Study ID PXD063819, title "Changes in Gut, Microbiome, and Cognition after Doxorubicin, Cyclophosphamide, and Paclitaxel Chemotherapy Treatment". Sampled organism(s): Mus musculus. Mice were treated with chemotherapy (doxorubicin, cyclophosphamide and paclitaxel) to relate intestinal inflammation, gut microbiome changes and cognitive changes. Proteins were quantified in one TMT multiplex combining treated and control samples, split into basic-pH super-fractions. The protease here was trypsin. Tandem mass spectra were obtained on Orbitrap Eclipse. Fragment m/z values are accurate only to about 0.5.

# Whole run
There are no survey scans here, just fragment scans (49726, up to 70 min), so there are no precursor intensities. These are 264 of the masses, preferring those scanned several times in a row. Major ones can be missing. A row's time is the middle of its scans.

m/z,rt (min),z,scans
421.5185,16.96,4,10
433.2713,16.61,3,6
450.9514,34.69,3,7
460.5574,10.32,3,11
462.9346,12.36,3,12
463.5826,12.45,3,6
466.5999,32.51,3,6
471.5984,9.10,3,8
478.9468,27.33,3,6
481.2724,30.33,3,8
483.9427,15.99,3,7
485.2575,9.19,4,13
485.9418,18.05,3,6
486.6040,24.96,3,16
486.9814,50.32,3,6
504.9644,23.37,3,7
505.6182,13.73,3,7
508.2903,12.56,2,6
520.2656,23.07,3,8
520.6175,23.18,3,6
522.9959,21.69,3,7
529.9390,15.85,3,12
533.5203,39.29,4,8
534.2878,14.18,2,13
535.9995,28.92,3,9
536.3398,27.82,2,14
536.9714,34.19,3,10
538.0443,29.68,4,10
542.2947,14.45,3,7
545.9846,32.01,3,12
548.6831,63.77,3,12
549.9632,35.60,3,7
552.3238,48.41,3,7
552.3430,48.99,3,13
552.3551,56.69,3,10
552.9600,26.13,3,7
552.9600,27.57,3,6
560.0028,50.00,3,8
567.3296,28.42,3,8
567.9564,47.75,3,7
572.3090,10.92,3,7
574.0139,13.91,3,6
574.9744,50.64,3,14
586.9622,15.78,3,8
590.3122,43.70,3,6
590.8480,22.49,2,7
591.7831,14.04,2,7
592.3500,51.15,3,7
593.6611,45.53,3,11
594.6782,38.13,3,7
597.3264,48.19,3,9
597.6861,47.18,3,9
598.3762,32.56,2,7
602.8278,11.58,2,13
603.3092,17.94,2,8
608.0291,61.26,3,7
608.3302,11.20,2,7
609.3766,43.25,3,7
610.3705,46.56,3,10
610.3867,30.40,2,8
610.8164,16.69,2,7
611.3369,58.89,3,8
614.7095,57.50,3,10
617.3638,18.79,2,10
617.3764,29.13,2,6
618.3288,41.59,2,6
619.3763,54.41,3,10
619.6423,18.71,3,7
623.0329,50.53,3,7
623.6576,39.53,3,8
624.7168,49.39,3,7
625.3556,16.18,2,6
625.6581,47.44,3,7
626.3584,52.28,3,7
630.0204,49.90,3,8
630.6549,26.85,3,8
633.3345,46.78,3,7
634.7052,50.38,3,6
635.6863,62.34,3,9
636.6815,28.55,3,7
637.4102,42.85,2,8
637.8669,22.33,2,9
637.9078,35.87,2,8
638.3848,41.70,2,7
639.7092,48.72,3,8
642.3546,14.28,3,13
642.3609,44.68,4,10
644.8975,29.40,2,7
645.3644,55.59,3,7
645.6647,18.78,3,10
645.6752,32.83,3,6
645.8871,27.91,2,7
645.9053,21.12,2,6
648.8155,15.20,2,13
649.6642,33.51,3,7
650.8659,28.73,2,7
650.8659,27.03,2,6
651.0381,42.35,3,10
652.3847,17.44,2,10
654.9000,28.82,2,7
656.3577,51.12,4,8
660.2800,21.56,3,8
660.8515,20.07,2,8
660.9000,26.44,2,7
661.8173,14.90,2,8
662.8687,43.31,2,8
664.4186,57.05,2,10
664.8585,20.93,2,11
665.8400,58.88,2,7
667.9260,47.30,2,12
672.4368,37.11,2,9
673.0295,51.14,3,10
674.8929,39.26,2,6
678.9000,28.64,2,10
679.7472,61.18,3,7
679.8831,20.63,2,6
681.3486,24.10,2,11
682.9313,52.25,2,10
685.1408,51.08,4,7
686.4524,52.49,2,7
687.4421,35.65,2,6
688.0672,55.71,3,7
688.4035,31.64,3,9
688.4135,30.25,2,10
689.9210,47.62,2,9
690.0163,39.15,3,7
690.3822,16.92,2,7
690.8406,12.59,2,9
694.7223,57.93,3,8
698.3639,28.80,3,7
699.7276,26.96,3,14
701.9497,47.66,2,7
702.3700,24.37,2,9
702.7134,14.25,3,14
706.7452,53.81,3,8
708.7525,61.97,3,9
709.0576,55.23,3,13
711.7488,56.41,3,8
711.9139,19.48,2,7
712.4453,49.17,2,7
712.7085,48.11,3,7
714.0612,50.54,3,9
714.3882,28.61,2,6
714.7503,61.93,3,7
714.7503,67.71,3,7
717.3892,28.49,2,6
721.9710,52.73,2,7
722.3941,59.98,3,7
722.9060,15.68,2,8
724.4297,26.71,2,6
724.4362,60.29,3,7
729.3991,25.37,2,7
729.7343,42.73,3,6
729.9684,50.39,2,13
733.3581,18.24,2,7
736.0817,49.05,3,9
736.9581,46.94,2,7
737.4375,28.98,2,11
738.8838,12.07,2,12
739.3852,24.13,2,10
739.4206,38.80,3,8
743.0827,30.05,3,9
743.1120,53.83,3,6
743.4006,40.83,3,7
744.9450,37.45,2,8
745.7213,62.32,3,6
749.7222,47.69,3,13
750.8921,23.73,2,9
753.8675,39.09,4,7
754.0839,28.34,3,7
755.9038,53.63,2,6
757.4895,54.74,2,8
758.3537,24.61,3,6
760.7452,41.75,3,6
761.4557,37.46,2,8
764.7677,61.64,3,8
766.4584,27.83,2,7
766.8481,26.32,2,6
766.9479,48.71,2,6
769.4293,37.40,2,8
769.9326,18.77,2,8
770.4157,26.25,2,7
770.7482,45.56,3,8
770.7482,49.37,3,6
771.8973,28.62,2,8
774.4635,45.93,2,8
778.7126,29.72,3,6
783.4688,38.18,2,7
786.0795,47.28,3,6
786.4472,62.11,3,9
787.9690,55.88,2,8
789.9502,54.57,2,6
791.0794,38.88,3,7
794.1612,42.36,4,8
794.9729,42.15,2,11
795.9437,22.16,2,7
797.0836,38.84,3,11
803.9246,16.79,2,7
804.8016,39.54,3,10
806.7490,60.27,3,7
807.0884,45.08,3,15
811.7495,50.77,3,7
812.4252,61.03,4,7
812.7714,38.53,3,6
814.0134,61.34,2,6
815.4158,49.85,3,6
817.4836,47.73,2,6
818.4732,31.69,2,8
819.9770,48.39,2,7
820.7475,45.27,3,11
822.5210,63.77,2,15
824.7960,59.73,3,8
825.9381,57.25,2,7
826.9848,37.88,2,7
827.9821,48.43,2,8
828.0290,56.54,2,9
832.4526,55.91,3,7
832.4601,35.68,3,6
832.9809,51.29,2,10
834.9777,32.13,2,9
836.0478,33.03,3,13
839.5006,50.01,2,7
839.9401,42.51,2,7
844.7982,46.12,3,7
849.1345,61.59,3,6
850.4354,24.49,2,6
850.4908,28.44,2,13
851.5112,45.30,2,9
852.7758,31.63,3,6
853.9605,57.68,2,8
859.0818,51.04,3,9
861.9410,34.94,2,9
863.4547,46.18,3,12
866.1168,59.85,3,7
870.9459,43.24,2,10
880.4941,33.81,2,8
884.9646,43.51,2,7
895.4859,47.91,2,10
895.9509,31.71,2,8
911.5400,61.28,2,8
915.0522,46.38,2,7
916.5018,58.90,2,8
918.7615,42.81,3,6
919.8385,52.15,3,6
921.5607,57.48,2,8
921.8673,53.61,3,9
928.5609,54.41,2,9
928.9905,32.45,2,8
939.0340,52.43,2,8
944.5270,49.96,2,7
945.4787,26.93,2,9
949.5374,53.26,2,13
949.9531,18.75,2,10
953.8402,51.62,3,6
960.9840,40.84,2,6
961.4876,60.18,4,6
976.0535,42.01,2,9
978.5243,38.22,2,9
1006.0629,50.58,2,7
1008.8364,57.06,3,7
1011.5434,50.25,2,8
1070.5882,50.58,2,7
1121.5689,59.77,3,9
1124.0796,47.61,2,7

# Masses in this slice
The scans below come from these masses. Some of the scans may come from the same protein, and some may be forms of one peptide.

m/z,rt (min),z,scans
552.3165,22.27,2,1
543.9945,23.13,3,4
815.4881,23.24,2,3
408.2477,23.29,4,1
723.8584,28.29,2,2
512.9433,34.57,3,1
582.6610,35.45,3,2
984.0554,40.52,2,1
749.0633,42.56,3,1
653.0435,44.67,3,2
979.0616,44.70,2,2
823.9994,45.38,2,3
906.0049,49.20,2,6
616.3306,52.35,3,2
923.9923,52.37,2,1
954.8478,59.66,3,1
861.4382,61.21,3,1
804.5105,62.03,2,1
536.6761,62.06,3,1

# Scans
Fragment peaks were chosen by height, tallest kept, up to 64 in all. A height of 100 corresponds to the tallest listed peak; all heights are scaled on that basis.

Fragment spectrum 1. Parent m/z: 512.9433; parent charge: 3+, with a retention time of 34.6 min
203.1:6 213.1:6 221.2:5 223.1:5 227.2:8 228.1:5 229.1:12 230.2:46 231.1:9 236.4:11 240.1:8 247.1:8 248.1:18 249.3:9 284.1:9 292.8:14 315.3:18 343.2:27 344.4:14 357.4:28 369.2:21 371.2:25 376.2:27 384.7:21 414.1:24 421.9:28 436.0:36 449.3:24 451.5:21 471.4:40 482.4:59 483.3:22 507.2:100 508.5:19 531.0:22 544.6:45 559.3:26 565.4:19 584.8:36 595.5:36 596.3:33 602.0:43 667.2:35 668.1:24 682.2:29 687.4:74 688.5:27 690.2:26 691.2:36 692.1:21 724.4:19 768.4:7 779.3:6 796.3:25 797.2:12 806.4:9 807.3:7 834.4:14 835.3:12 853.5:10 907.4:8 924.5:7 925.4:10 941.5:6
Best hit: [TMT6plex]-RLLEEAFNC[Carbamidomethyl]R (very high)
Peak labels:
y3 449.3
y5 667.2
y6 796.3
y7 925.4
b4²⁺ 371.2
b5²⁺ 436.0
b6 941.5
b7²⁺ 544.6
b8²⁺ 602.0
b9²⁺ 682.2
y6-NH3 779.3
y7-H2O 907.4
b2-NH3 482.4
b3-NH3 595.5
b4-NH3 724.4
b6-NH3 924.5
b6²⁺ or a2 471.4
prec-H2O³⁺ 507.2
b2-NH3+i 483.3
y6+i 797.2

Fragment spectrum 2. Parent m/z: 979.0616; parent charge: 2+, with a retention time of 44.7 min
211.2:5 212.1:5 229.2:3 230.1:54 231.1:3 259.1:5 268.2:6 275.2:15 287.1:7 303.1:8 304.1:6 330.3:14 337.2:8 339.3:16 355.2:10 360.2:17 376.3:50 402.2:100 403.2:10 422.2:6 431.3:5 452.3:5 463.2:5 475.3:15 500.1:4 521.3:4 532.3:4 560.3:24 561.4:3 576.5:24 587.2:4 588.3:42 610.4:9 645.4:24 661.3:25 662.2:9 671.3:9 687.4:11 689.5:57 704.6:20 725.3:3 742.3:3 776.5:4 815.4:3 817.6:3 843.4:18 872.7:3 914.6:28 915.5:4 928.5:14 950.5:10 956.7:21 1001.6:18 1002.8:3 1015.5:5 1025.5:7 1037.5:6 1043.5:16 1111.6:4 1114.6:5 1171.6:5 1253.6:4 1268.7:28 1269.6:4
Best hit: [TMT6plex]-GDWTPGLSPIQTVK[TMT6plex] (very high)
Peak labels:
y1 376.3
y2 475.3
y3 576.5
y4 704.6
y5 817.6
y6 914.6
y7 1001.6
y8 1114.6
y9 1171.6
y10 1268.7
b1 287.1
b2 402.2
b3 588.3
b4 689.5
b6 843.4
b8 1043.5
b10 1253.6
y4-NH3 687.4
b4-H2O 671.3
b8-H2O 1025.5
a1 259.1
a3 560.3
a4 661.3
a6 815.4
a7 928.5
a8 1015.5
b2+i 403.2
y6+i 915.5
y10+i 1269.6

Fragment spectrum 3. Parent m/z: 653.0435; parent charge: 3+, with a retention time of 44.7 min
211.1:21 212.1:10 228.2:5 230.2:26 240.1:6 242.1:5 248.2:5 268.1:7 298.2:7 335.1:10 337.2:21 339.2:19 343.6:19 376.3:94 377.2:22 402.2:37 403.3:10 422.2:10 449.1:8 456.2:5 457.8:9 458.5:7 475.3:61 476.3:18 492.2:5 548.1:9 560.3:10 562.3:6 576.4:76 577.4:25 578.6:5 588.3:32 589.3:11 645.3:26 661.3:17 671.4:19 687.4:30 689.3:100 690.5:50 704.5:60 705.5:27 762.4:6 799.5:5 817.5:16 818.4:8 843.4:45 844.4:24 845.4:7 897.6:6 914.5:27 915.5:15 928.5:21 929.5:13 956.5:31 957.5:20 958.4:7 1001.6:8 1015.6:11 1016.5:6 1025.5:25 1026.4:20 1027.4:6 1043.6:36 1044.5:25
The same neutral mass as scan 2, in a different charge state and at about the same time. Shared peaks include scan 2's b8, y1, y2, y3, y4, y5, y6 and y7.
Best hit: [TMT6plex]-GDWTPGLSPIQTVK[TMT6plex] (very high)
Peak labels:
y1 376.3
y2 475.3
y3 576.4
y4 704.5
y5 817.5
y6 914.5
y6²⁺ 457.8
y7 1001.6
b2 402.2
b3 588.3
b4 689.3
b6 843.4
b7 956.5
b8 1043.6
y4-NH3 687.4
y5-H2O 799.5
y6-NH3 897.6
b4-H2O 671.4
b8-H2O 1025.5
a3 560.3
a4 661.3
y1+i 377.2
b2+i 403.3
y2+i 476.3
y3+i 577.4
b3+i 589.3
b4+i 690.5
y4+i 705.5
y5+i 818.4
b6+i 844.4
y6+i 915.5
b7+i 957.5
b8-H2O+i 1026.4
b8+i 1044.5

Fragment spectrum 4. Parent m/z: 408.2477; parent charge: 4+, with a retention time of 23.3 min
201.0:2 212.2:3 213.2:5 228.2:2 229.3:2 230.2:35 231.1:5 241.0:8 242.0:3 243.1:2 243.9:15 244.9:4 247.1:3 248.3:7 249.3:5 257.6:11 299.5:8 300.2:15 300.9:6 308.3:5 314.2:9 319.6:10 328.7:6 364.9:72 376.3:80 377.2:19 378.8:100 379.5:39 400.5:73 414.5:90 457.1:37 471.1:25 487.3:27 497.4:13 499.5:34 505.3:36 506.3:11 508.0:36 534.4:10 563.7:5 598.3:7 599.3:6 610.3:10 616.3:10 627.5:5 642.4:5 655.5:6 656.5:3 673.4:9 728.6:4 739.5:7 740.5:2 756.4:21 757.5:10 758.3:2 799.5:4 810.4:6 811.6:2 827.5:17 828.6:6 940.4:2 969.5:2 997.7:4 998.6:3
Best hit: [TMT6plex]-RQLEALGQEK[TMT6plex] (very high)
Peak labels:
y1 376.3
y2 505.3
b2²⁺ 257.6
b3 627.5
b3²⁺ 314.2
b4 756.4
b4²⁺ 378.8
b5 827.5
b5²⁺ 414.5
b6 940.4
b6²⁺ 471.1
b7 997.7
b7²⁺ 499.5
y2-H2O 487.3
y3-NH3 616.3
y4-NH3 673.4
b2-NH3 497.4
b3-NH3 610.3
b4-NH3 739.5
y1+i 377.2
y2+i 506.3
b4-NH3+i 740.5
b4+i 757.5
b5+i 828.6
b7+i 998.6

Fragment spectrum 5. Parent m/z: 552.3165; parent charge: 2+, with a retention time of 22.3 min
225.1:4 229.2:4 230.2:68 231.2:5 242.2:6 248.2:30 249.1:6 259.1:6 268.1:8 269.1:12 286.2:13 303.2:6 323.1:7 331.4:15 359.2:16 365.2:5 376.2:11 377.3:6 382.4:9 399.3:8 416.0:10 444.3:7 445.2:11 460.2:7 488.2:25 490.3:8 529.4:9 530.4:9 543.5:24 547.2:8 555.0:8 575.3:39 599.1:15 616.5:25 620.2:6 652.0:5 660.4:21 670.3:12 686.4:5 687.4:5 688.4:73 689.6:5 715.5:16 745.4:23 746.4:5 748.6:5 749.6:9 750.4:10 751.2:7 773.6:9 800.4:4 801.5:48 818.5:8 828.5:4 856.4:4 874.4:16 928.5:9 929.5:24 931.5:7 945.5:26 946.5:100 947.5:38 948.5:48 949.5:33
Best hit: [TMT6plex]-EESLLQR (high)
Peak labels:
y2 303.2
y4 529.4
y5 616.5
y6 745.4
b1 359.2
b2 488.2
b3 575.3
b4 688.4
b5 801.5
b6 929.5
y2-NH3 286.2
y3-NH3 399.3
b4-H2O 670.3
a1 331.4
a2 460.2
prec-H2O²⁺ 543.5
y6+i 746.4

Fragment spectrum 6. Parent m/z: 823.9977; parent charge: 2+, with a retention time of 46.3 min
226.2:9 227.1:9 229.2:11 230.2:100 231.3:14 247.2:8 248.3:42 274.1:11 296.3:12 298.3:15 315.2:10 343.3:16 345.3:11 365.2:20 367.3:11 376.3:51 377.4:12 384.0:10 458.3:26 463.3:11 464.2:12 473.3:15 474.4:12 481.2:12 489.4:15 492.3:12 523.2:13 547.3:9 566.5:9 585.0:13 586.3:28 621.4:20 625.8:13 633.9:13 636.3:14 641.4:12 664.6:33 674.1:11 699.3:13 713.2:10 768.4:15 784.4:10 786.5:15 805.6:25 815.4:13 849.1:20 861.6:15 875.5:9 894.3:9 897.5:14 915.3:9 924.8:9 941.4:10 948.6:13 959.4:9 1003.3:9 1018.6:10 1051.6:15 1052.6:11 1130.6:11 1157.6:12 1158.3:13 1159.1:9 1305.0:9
Best hit: [TMT6plex]-LDQISPQFIK[TMT6plex] (very high)
Peak labels:
y1 376.3
y2 489.4
y3 636.3
y5 861.6
y6 948.6
b1 343.3
b2 458.3
b3 586.3
b4 699.3
b5 786.5
b5-H2O 768.4
a1 315.2
y1+i 377.4

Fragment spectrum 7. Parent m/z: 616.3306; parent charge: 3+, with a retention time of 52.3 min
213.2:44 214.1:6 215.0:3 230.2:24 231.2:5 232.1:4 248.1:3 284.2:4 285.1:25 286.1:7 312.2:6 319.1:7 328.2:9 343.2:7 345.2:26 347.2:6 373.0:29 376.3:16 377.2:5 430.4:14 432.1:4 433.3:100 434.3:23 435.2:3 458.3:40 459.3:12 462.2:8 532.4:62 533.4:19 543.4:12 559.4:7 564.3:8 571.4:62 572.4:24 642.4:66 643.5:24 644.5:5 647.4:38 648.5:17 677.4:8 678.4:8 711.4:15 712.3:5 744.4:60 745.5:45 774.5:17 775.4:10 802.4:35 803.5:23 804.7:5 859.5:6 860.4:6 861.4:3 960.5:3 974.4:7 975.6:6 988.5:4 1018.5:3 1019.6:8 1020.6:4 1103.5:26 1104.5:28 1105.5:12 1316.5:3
Best hit: [TMT6plex]-DLLAC[Carbamidomethyl]WDPDVGK[TMT6plex] (very high)
Peak labels:
y1 376.3
y2 433.3
y3 532.4
y4 647.4
y5 744.4
y5²⁺ 373.0
y6 859.5
y6²⁺ 430.4
b1 345.2
b2 458.3
b3 571.4
b4 642.4
b5 802.4
b6 988.5
b7 1103.5
a5 774.5
a3 or b7-H2O²⁺ 543.4
y1+i 377.2
y2+i 434.3
b2+i 459.3
y3+i 533.4
b3+i 572.4
b4+i 643.5
y4+i 648.5
b5+i 803.5

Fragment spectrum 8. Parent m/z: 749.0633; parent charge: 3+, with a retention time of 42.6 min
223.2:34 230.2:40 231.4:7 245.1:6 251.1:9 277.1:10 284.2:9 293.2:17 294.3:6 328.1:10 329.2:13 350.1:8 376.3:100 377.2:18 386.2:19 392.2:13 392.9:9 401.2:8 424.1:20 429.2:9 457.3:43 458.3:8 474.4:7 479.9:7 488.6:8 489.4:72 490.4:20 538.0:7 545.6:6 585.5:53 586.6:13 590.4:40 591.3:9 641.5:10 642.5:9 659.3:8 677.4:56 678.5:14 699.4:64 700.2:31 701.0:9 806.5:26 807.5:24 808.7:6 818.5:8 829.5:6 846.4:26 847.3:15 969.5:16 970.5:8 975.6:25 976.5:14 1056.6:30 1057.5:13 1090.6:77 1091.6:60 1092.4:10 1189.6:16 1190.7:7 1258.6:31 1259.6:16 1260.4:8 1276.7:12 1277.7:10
Best hit: [TMT6plex]-VGAQNFEDVSYESTLK[TMT6plex] (very high)
Peak labels:
y1 376.3
y2 489.4
y2²⁺ 245.1
y3 590.4
y4 677.4
y5 806.5
y6 969.5
y7 1056.6
b1 329.2
b2 386.2
b3 457.3
b4 585.5
b4²⁺ 293.2
b5 699.4
b6 846.4
b7 975.6
b8 1090.6
b8²⁺ 545.6
b9 1189.6
b10 1276.7
y4-H2O 659.3
b6-NH3 829.5
b10-H2O 1258.6
a3 429.2
a6 818.5
y1+i 377.2
b3+i 458.3
y2+i 490.4
b4+i 586.6
y3+i 591.3
y4+i 678.5
b6+i 847.3
y6+i 970.5
b7+i 976.5
y7+i 1057.5
b8+i 1091.6
b9+i 1190.7
b10-H2O+i 1259.6
b10+i 1277.7

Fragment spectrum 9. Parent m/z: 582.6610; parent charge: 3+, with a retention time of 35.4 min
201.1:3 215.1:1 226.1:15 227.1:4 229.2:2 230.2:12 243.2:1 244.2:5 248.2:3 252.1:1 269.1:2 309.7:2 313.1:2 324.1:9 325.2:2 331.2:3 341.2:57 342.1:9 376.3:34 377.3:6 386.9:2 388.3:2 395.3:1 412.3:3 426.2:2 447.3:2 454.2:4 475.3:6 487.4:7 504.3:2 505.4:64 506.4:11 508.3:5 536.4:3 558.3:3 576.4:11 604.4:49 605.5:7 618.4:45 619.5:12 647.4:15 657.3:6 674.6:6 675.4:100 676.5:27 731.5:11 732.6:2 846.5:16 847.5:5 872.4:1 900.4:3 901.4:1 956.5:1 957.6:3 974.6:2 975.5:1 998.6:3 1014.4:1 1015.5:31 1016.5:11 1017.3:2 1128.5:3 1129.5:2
Best hit: [TMT6plex]-TGSEAPQDLLEK[TMT6plex] (very high)
Peak labels:
y1 376.3
y2 505.4
y3 618.4
y4 731.5
y5 846.5
y6 974.6
y7²⁺ 536.4
b1 331.2
b2 388.3
b3 475.3
b4 604.4
b5 675.4
b6²⁺ 386.9
b7 900.4
b8 1015.5
b8²⁺ 508.3
b9 1128.5
y2-H2O 487.4
y6-NH3 957.6
b5-H2O 657.3
b8-NH3 998.6
a5 647.4
y1+i 377.3
y2+i 506.4
b4+i 605.5
y3+i 619.5
b5+i 676.5
y4+i 732.6
y5+i 847.5
b7+i 901.4
y6+i 975.5
b8+i 1016.5
b9+i 1129.5

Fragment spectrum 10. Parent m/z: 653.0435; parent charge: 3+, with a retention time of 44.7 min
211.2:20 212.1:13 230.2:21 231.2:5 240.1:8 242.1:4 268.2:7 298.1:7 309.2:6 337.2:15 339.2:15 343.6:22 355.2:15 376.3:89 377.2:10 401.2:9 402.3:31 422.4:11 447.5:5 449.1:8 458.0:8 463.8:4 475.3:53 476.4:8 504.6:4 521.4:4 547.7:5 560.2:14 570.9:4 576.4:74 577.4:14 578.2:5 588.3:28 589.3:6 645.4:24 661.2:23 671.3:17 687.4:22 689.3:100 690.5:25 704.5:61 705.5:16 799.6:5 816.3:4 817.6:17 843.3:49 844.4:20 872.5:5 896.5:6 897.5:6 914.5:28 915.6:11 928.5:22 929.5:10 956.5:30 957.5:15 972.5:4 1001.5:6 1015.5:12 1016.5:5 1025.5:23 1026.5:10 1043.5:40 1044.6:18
The same precursor as scan 3 and at about the same time. Shared peaks include that scan's y1, y2, y3, y4, y5, y6, y6²⁺ and y7.
Best hit: [TMT6plex]-GDWTPGLSPIQTVK[TMT6plex] (very high)
Peak labels:
y1 376.3
y2 475.3
y3 576.4
y4 704.5
y5 817.6
y6 914.5
y6²⁺ 458.0
y7 1001.5
b2 402.3
b3 588.3
b4 689.3
b6 843.3
b6²⁺ 422.4
b7 956.5
b8 1043.5
b9²⁺ 570.9
y4-NH3 687.4
y6-H2O 896.5
y6-NH3 897.5
b4-H2O 671.3
b8-H2O 1025.5
a3 560.2
y1+i 377.2
y2+i 476.4
y3+i 577.4
b3+i 589.3
b4+i 690.5
y4+i 705.5
b6+i 844.4
y6+i 915.6
b7+i 957.5
b8-H2O+i 1026.5
b8+i 1044.6

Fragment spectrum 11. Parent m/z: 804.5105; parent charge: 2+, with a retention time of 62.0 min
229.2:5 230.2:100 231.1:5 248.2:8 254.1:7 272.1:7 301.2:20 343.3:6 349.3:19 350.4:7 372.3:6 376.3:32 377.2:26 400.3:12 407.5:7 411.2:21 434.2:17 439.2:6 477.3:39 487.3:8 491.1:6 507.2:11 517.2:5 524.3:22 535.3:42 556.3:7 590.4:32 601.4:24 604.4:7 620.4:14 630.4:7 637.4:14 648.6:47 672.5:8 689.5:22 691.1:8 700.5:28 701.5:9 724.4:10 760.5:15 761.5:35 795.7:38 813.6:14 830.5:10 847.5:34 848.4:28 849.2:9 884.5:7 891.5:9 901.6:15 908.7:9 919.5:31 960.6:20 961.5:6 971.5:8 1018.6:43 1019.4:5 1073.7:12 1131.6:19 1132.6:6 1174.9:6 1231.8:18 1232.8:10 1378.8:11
Best hit: [TMT6plex]-FGTLLSAVITK[TMT6plex] (very high)
Peak labels:
y1 376.3
y2 477.3
y3 590.4
y4 689.5
y5 760.5
y6 847.5
y7 960.6
y8 1073.7
y10 1231.8
b1 377.2
b2 434.2
b3 535.3
b5 761.5
b7 919.5
b8 1018.6
b9 1131.6
b10 1232.8
y4-NH3 672.5
b3-H2O 517.2
b4-H2O 630.4
b7-H2O 901.6
a1 349.3
a3 507.2
a4 620.4
b6-H2O or y6-NH3 830.5
prec-H2O²⁺ 795.7
y7+i 961.5
b9+i 1132.6

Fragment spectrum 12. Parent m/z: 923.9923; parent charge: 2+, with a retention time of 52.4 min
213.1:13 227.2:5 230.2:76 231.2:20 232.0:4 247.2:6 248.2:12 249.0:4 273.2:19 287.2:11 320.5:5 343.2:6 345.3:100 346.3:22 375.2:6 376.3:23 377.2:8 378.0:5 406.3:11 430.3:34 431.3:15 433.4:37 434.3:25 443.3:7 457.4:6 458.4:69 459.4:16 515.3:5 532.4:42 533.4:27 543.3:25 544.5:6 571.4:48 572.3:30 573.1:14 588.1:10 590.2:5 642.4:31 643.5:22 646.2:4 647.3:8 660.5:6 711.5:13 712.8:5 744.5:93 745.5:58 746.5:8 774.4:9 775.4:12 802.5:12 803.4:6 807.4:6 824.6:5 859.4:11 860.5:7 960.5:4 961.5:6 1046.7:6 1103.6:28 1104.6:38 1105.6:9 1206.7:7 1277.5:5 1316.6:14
The same neutral mass as scan 7, in a different charge state and at about the same time. The peaks in common include scan 7's b5, b7, y1, y2, y3, y4, y5 and y6.
Best hit: [TMT6plex]-DLLAC[Carbamidomethyl]WDPDVGK[TMT6plex] (very high)
Peak labels:
y1 376.3
y2 433.4
y3 532.4
y4 647.3
y5 744.5
y6 859.4
b1 345.3
b2 458.4
b3 571.4
b4 642.4
b5 802.5
b7 1103.6
y3-NH3 515.3
a3 543.3
a5 774.4
a6 960.5
a2 or y6²⁺ 430.3
y1+i 377.2
b2+i 459.4
y5+i 745.5
b5+i 803.4
y6+i 860.5

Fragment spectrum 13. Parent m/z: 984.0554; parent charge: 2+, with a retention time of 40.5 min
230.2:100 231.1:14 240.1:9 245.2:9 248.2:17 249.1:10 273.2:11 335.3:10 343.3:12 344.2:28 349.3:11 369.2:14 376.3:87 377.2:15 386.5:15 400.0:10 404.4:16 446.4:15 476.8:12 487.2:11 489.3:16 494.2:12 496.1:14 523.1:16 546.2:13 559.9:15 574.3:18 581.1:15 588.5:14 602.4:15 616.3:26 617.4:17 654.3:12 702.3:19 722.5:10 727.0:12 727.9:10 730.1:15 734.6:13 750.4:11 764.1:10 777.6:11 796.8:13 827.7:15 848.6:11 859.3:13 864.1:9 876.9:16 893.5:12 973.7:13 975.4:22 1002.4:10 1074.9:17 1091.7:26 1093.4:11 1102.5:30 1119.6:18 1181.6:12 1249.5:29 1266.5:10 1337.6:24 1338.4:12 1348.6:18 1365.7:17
Best hit: [TMT6plex]-RTEMENEFVLIK[TMT6plex] (very high)
Peak labels:
y1 376.3
y2 489.3
y3 602.4
y5 848.6
y7 1091.7
b1 386.5
b2 487.2
b3 616.3
b7 1119.6
b8 1266.5
b9 1365.7
b7-NH3 1102.5
b8-NH3 1249.5
b9-NH3 1348.6
a3 588.5
prec-H2O²⁺ 975.4
y1+i 377.2

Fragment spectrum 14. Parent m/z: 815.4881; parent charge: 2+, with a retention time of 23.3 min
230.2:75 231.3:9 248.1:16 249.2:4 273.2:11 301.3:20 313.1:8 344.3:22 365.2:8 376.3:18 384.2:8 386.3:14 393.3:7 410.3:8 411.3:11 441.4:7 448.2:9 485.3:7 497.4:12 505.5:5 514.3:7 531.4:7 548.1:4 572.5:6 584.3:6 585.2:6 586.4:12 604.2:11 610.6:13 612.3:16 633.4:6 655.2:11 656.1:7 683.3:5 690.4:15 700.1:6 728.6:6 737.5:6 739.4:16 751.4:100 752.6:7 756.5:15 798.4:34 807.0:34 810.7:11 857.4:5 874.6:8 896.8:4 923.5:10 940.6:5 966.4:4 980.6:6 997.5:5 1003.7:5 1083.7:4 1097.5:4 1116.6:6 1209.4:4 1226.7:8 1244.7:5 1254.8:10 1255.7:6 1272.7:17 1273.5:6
The same neutral mass as scan 4, at another charge and at about the same time. Shared peaks include scan 4's b4, b6, b7 and y1.
Best hit: [TMT6plex]-RQLEALGQEK[TMT6plex] (very high)
Peak labels:
y1 376.3
y3 633.4
y4 690.4
y6 874.6
y7 1003.7
y8 1116.6
y9 1244.7
b1 386.3
b2 514.3
b4 756.5
b6 940.6
b7 997.5
b9 1254.8
y5-H2O²⁺ 393.3
b2-NH3 497.4
b4-NH3 739.4
b7-NH3 980.6
a4 728.6
y9-H2O or a9 1226.7
b9+i 1255.7

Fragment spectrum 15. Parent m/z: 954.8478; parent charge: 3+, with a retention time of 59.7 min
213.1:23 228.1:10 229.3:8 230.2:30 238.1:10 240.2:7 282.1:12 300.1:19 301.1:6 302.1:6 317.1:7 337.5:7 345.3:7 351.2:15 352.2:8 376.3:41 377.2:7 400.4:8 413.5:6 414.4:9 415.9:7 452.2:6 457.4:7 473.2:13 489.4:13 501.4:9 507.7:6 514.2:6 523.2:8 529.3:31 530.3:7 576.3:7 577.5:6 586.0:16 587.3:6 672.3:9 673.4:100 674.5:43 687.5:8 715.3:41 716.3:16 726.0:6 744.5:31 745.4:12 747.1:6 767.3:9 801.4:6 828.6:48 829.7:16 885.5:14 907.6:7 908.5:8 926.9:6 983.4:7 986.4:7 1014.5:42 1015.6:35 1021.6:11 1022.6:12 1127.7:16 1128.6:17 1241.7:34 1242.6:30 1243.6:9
Best hit: [TMT6plex]-GLEWIGEINPDSSTINYAPSLK[TMT6plex] (very high)
Peak labels:
y1 376.3
y2 489.4
y3 576.3
y4 673.4
y5 744.5
y6 907.6
y7 1021.6
b2 400.4
b3 529.3
b4 715.3
b5 828.6
b6 885.5
b7 1014.5
b8 1127.7
b9 1241.7
a3 501.4
a4 687.5
y1+i 377.2
b3+i 530.3
y4+i 674.5
b4+i 716.3
y5+i 745.4
b5+i 829.7
b7+i 1015.6
b9+i 1242.6

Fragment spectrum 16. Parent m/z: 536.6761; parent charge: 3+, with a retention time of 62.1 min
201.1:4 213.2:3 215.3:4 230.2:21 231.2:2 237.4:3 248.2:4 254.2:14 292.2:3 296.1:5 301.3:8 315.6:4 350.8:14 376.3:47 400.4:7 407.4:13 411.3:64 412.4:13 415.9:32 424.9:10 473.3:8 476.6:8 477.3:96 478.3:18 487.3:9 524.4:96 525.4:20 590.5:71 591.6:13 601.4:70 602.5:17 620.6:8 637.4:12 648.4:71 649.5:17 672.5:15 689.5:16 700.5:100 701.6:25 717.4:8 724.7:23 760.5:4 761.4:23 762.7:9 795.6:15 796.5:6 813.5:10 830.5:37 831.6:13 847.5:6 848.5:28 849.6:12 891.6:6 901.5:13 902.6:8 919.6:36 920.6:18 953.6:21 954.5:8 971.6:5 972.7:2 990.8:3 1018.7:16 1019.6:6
The same neutral mass as scan 11, in a different charge state and at about the same time. Recurring here: scan 11's b7, b8, y1, y2, y3, y4, y5 and y6.
Best hit: [TMT6plex]-FGTLLSAVITK[TMT6plex] (very high)
Peak labels:
y1 376.3
y2 477.3
y3 590.5
y4 689.5
y5 760.5
y6 847.5
b4 648.4
b5 761.4
b6 848.5
b6²⁺ 424.9
b7 919.6
b8 1018.7
y4-NH3 672.5
b7-H2O 901.5
b6-H2O or y6-NH3 830.5
y2+i 478.3
y3+i 591.6
b4+i 649.5
b6+i 849.6
b7-H2O+i 902.6
b7+i 920.6
b8+i 1019.6

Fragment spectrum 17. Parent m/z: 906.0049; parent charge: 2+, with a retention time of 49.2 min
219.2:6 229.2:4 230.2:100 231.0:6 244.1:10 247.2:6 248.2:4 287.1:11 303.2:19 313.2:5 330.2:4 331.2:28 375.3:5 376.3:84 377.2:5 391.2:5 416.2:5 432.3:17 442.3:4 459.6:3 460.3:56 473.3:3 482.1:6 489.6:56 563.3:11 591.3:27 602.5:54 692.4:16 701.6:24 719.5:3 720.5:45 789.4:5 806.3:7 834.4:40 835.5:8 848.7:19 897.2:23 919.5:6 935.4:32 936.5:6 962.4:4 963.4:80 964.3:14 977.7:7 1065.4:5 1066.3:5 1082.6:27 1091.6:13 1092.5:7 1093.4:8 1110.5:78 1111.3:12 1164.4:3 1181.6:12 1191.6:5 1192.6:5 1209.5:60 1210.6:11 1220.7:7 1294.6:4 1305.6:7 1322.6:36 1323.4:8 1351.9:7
Compared with scan 13, this peptide measures about 156.10 Da lighter. The peaks in common include scan 13's y1, y3, y5 and y7. Moved by the same mass: scan 13's b2 to 331.2 (b1 here), b3 to 460.3 (b2 here), b7 to 963.4 (b6 here), b8 to 1110.5 (b7 here), b9 to 1209.5 (b8 here).
Best hit: [TMT6plex]-TEMENEFVLIK[TMT6plex] (very high)
Peak labels:
y1 376.3
y3 602.5
y4 701.6
y5 848.7
y6 977.7
y7 1091.6
y8 1220.7
b1 331.2
b2 460.3
b3 591.3
b4 720.5
b5 834.4
b6 963.4
b7 1110.5
b8 1209.5
b9 1322.6
b2-H2O 442.3
b7-NH3 1093.4
b8-H2O 1191.6
b8-NH3 1192.6
b9-NH3 1305.6
a1 303.2
a2 432.3
a3 563.3
a4 692.4
a7 1082.6
a8 1181.6
a9 1294.6
y6²⁺ or y2 489.6
prec-H2O²⁺ 897.2
y1+i 377.2
b5+i 835.5
b6+i 964.3
b7+i 1111.3
b8+i 1210.6

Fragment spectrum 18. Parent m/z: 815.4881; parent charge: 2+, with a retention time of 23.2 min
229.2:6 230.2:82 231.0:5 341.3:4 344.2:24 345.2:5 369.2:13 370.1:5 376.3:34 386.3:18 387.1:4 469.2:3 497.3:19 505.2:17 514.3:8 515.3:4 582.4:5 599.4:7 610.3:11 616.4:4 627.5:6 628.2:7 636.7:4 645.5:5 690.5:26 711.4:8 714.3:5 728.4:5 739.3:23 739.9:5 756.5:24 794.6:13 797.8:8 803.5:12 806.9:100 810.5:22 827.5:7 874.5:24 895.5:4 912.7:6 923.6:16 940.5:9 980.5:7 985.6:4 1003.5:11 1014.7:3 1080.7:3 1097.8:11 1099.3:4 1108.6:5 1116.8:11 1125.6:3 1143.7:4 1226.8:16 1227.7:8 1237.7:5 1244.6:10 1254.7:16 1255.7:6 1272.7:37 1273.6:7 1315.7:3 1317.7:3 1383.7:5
The same precursor as scan 14 and at about the same time. The peaks in common include scan 14's b6, b9, y1, y4, y6, y7, y8 and y9.
Best hit: [TMT6plex]-RQLEALGQEK[TMT6plex] (very high)
Peak labels:
y1 376.3
y2 505.2
y4 690.5
y5 803.5
y6 874.5
y7 1003.5
y8 1116.8
y9 1244.6
b1 386.3
b2 514.3
b3 627.5
b4 756.5
b5 827.5
b6 940.5
b8 1125.6
b9 1254.7
y3-NH3 616.4
y7-H2O 985.6
b2-NH3 497.3
b3-NH3 610.3
b4-NH3 739.3
b5-NH3 810.5
b6-NH3 923.6
b7-NH3 980.5
b8-NH3 1108.6
b9-NH3 1237.7
a3 599.4
a4 728.4
y9-H2O or a9 1226.8
prec-H2O²⁺ 806.9
b1+i 387.1
b2+i 515.3
b9+i 1255.7

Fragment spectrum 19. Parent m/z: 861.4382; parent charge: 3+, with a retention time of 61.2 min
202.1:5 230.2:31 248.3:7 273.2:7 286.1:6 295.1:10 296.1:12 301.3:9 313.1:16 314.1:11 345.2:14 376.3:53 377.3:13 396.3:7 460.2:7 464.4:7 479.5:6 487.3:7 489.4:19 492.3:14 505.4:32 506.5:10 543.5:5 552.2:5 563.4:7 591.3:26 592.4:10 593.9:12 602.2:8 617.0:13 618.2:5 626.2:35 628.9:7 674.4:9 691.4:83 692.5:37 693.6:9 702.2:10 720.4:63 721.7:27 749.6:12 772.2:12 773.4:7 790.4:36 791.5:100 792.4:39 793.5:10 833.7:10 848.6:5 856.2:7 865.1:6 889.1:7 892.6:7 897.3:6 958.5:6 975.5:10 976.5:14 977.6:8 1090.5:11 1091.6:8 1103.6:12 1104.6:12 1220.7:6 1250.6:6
Best hit: [TMT6plex]-DFVEAPSQM[Oxidation]LENWVWEK[TMT6plex] (very high)
Peak labels:
y1 376.3
y2 505.4
y3 691.4
y4 790.4
y5 976.5
y6 1090.5
b1 345.2
b2 492.3
b3 591.3
b4 720.4
b5 791.5
b7 975.5
b8 1103.6
b8²⁺ 552.2
b9 1250.6
b9²⁺ 626.2
y2-H2O 487.3
y3-NH3 674.4
b8-H2O²⁺ 543.5
b9-H2O²⁺ 617.0
a2 464.4
a3 563.4
y1+i 377.3
y2+i 506.5
b3+i 592.4
y3+i 692.5
b5+i 792.4
y5+i 977.6
y6+i 1091.6

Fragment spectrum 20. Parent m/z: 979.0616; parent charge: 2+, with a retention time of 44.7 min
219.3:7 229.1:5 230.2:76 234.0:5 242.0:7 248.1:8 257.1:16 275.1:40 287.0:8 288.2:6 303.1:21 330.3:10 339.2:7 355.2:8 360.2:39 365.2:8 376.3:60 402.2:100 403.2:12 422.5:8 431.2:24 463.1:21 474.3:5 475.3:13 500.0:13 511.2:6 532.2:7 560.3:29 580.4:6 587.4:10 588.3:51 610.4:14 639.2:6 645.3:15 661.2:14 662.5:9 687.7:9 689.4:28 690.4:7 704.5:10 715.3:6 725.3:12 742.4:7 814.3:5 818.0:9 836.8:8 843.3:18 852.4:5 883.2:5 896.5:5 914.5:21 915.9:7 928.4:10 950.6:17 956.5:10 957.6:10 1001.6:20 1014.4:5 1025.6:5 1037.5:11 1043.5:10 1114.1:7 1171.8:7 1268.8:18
Same precursor as scan 2 and at about the same time. The peaks in common include scan 2's b8, y1, y2, y4, y6, y7, y9 and y10.
Best hit: [TMT6plex]-GDWTPGLSPIQTVK[TMT6plex] (very high)
Peak labels:
y1 376.3
y2 475.3
y4 704.5
y6 914.5
y7 1001.6
y9 1171.8
y10 1268.8
b2 402.2
b3 588.3
b4 689.4
b6 843.3
b7 956.5
b8 1043.5
y6-H2O 896.5
b8-H2O 1025.6
a3 560.3
a4 661.2
b2+i 403.2
b4+i 690.4

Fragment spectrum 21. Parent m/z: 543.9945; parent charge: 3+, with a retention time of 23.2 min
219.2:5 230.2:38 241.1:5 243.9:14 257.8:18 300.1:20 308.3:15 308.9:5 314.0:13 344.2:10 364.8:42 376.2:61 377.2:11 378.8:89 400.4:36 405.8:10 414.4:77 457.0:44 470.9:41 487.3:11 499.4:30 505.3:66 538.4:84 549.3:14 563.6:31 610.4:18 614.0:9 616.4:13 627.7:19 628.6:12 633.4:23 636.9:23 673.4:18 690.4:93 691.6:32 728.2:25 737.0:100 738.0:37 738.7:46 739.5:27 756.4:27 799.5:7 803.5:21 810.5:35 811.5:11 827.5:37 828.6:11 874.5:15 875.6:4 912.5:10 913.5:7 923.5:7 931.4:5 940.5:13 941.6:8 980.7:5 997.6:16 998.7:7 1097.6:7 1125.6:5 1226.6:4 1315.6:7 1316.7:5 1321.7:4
The same neutral mass as scan 4, in a different charge state and at about the same time. Shared peaks include scan 4's b5, b5²⁺, b6, b6²⁺, b7, b7²⁺, y1 and y2.
Best hit: [TMT6plex]-RQLEALGQEK[TMT6plex] (very high)
Peak labels:
y1 376.2
y2 505.3
y3 633.4
y4 690.4
y5 803.5
y6 874.5
b2²⁺ 257.8
b4 756.4
b4²⁺ 378.8
b5 827.5
b5²⁺ 414.4
b6 940.5
b6²⁺ 470.9
b7 997.6
b7²⁺ 499.4
b8 1125.6
b8²⁺ 563.6
b9²⁺ 627.7
y2-H2O 487.3
y3-NH3 616.4
y4-NH3 673.4
y9-H2O²⁺ 614.0
b3-NH3 610.4
b6-NH3 923.5
b7-NH3 980.7
a5 799.5
a8 1097.6
y1+i 377.2
y4+i 691.6
b5+i 828.6
y6+i 875.6
b6+i 941.6
b7+i 998.7

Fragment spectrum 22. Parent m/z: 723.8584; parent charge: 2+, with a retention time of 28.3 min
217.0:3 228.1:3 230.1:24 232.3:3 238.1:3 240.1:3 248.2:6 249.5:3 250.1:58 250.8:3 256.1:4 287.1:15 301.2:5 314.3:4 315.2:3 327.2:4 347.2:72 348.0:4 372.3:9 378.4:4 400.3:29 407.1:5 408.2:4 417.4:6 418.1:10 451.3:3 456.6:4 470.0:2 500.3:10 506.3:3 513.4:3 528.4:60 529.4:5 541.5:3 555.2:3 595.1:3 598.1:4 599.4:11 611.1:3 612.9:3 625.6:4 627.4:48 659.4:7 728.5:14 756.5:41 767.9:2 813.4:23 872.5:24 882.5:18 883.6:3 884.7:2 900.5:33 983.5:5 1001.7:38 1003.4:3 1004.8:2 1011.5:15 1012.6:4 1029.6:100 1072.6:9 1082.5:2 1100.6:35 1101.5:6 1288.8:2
Best hit: [TMT6plex]-GLQVEGSEAPAC[Carbamidomethyl] (very high)
Peak labels:
y2 250.1
y3 347.2
y4 418.1
b1 287.1
b2 400.3
b3 528.4
b4 627.4
b5 756.5
b6 813.4
b7 900.5
b8 1029.6
b9 1100.6
b7-H2O 882.5
b8-H2O 1011.5
b9-H2O 1082.5
a2 372.3
a3 500.3
a4 599.4
a5 728.5
a7 872.5
a9 1072.6
b3+i 529.4
b9+i 1101.5

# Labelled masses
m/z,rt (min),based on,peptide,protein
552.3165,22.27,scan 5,[TMT6plex]-EESLLQR,H2-DMb1 (or a close relative)
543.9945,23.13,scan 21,[TMT6plex]-RQLEALGQEK[TMT6plex],Krt8 (or a close relative)
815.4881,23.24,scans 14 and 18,[TMT6plex]-RQLEALGQEK[TMT6plex],Krt8 (or a close relative)
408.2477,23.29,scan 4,[TMT6plex]-RQLEALGQEK[TMT6plex],Krt8 (or a close relative)
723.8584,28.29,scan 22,[TMT6plex]-GLQVEGSEAPAC[Carbamidomethyl],Thop1
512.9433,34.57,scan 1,[TMT6plex]-RLLEEAFNC[Carbamidomethyl]R,Thop1
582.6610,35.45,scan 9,[TMT6plex]-TGSEAPQDLLEK[TMT6plex],Thop1
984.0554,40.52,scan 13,[TMT6plex]-RTEMENEFVLIK[TMT6plex],Krt8 (or a close relative)
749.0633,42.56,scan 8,[TMT6plex]-VGAQNFEDVSYESTLK[TMT6plex],Thop1
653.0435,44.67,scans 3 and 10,[TMT6plex]-GDWTPGLSPIQTVK[TMT6plex],H2-DMb1
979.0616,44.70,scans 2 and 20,[TMT6plex]-GDWTPGLSPIQTVK[TMT6plex],H2-DMb1
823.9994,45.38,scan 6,[TMT6plex]-LDQISPQFIK[TMT6plex],Rnf213
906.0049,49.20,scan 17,[TMT6plex]-TEMENEFVLIK[TMT6plex],Krt8 (or a close relative)
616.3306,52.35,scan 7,[TMT6plex]-DLLAC[Carbamidomethyl]WDPDVGK[TMT6plex],H2-DMb1
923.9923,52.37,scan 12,[TMT6plex]-DLLAC[Carbamidomethyl]WDPDVGK[TMT6plex],H2-DMb1
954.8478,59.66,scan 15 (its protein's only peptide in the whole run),[TMT6plex]-GLEWIGEINPDSSTINYAPSLK[TMT6plex],Igh (rests on one peptide)
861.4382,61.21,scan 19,[TMT6plex]-DFVEAPSQM[Oxidation]LENWVWEK[TMT6plex],Thop1
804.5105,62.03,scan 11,[TMT6plex]-FGTLLSAVITK[TMT6plex],Rnf213
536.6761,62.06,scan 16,[TMT6plex]-FGTLLSAVITK[TMT6plex],Rnf213

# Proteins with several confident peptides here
- Scans 1, 8, 9, 19 and 22: 5 peptides of Thimet oligopeptidase (Thop1, Q8C1A5). These scans cover residues 51-66, 238-247, 499-515, 527-538 and 676-687 of its 687 residues.
- Scans 2, 3, 5, 7, 10, 12 and 20: 3 peptides of H2-M beta1 (H2-DMb1, Q31094). These scans cover residues 49-60, 83-89 and 205-218 of its 261 residues. 1 of the peptides could also come from a close relative.
- Scans 4, 13, 14, 17, 18 and 21: 3 peptides of Keratin, type II cytoskeletal 8 (Krt8, P11679). These scans cover residues 155-164 and 192-203 of its 490 residues.
- Scans 6, 11 and 16: 2 peptides of E3 ubiquitin-protein ligase RNF213 (Rnf213, E9Q555). These scans cover residues 998-1008 and 1356-1365 of its 5148 residues.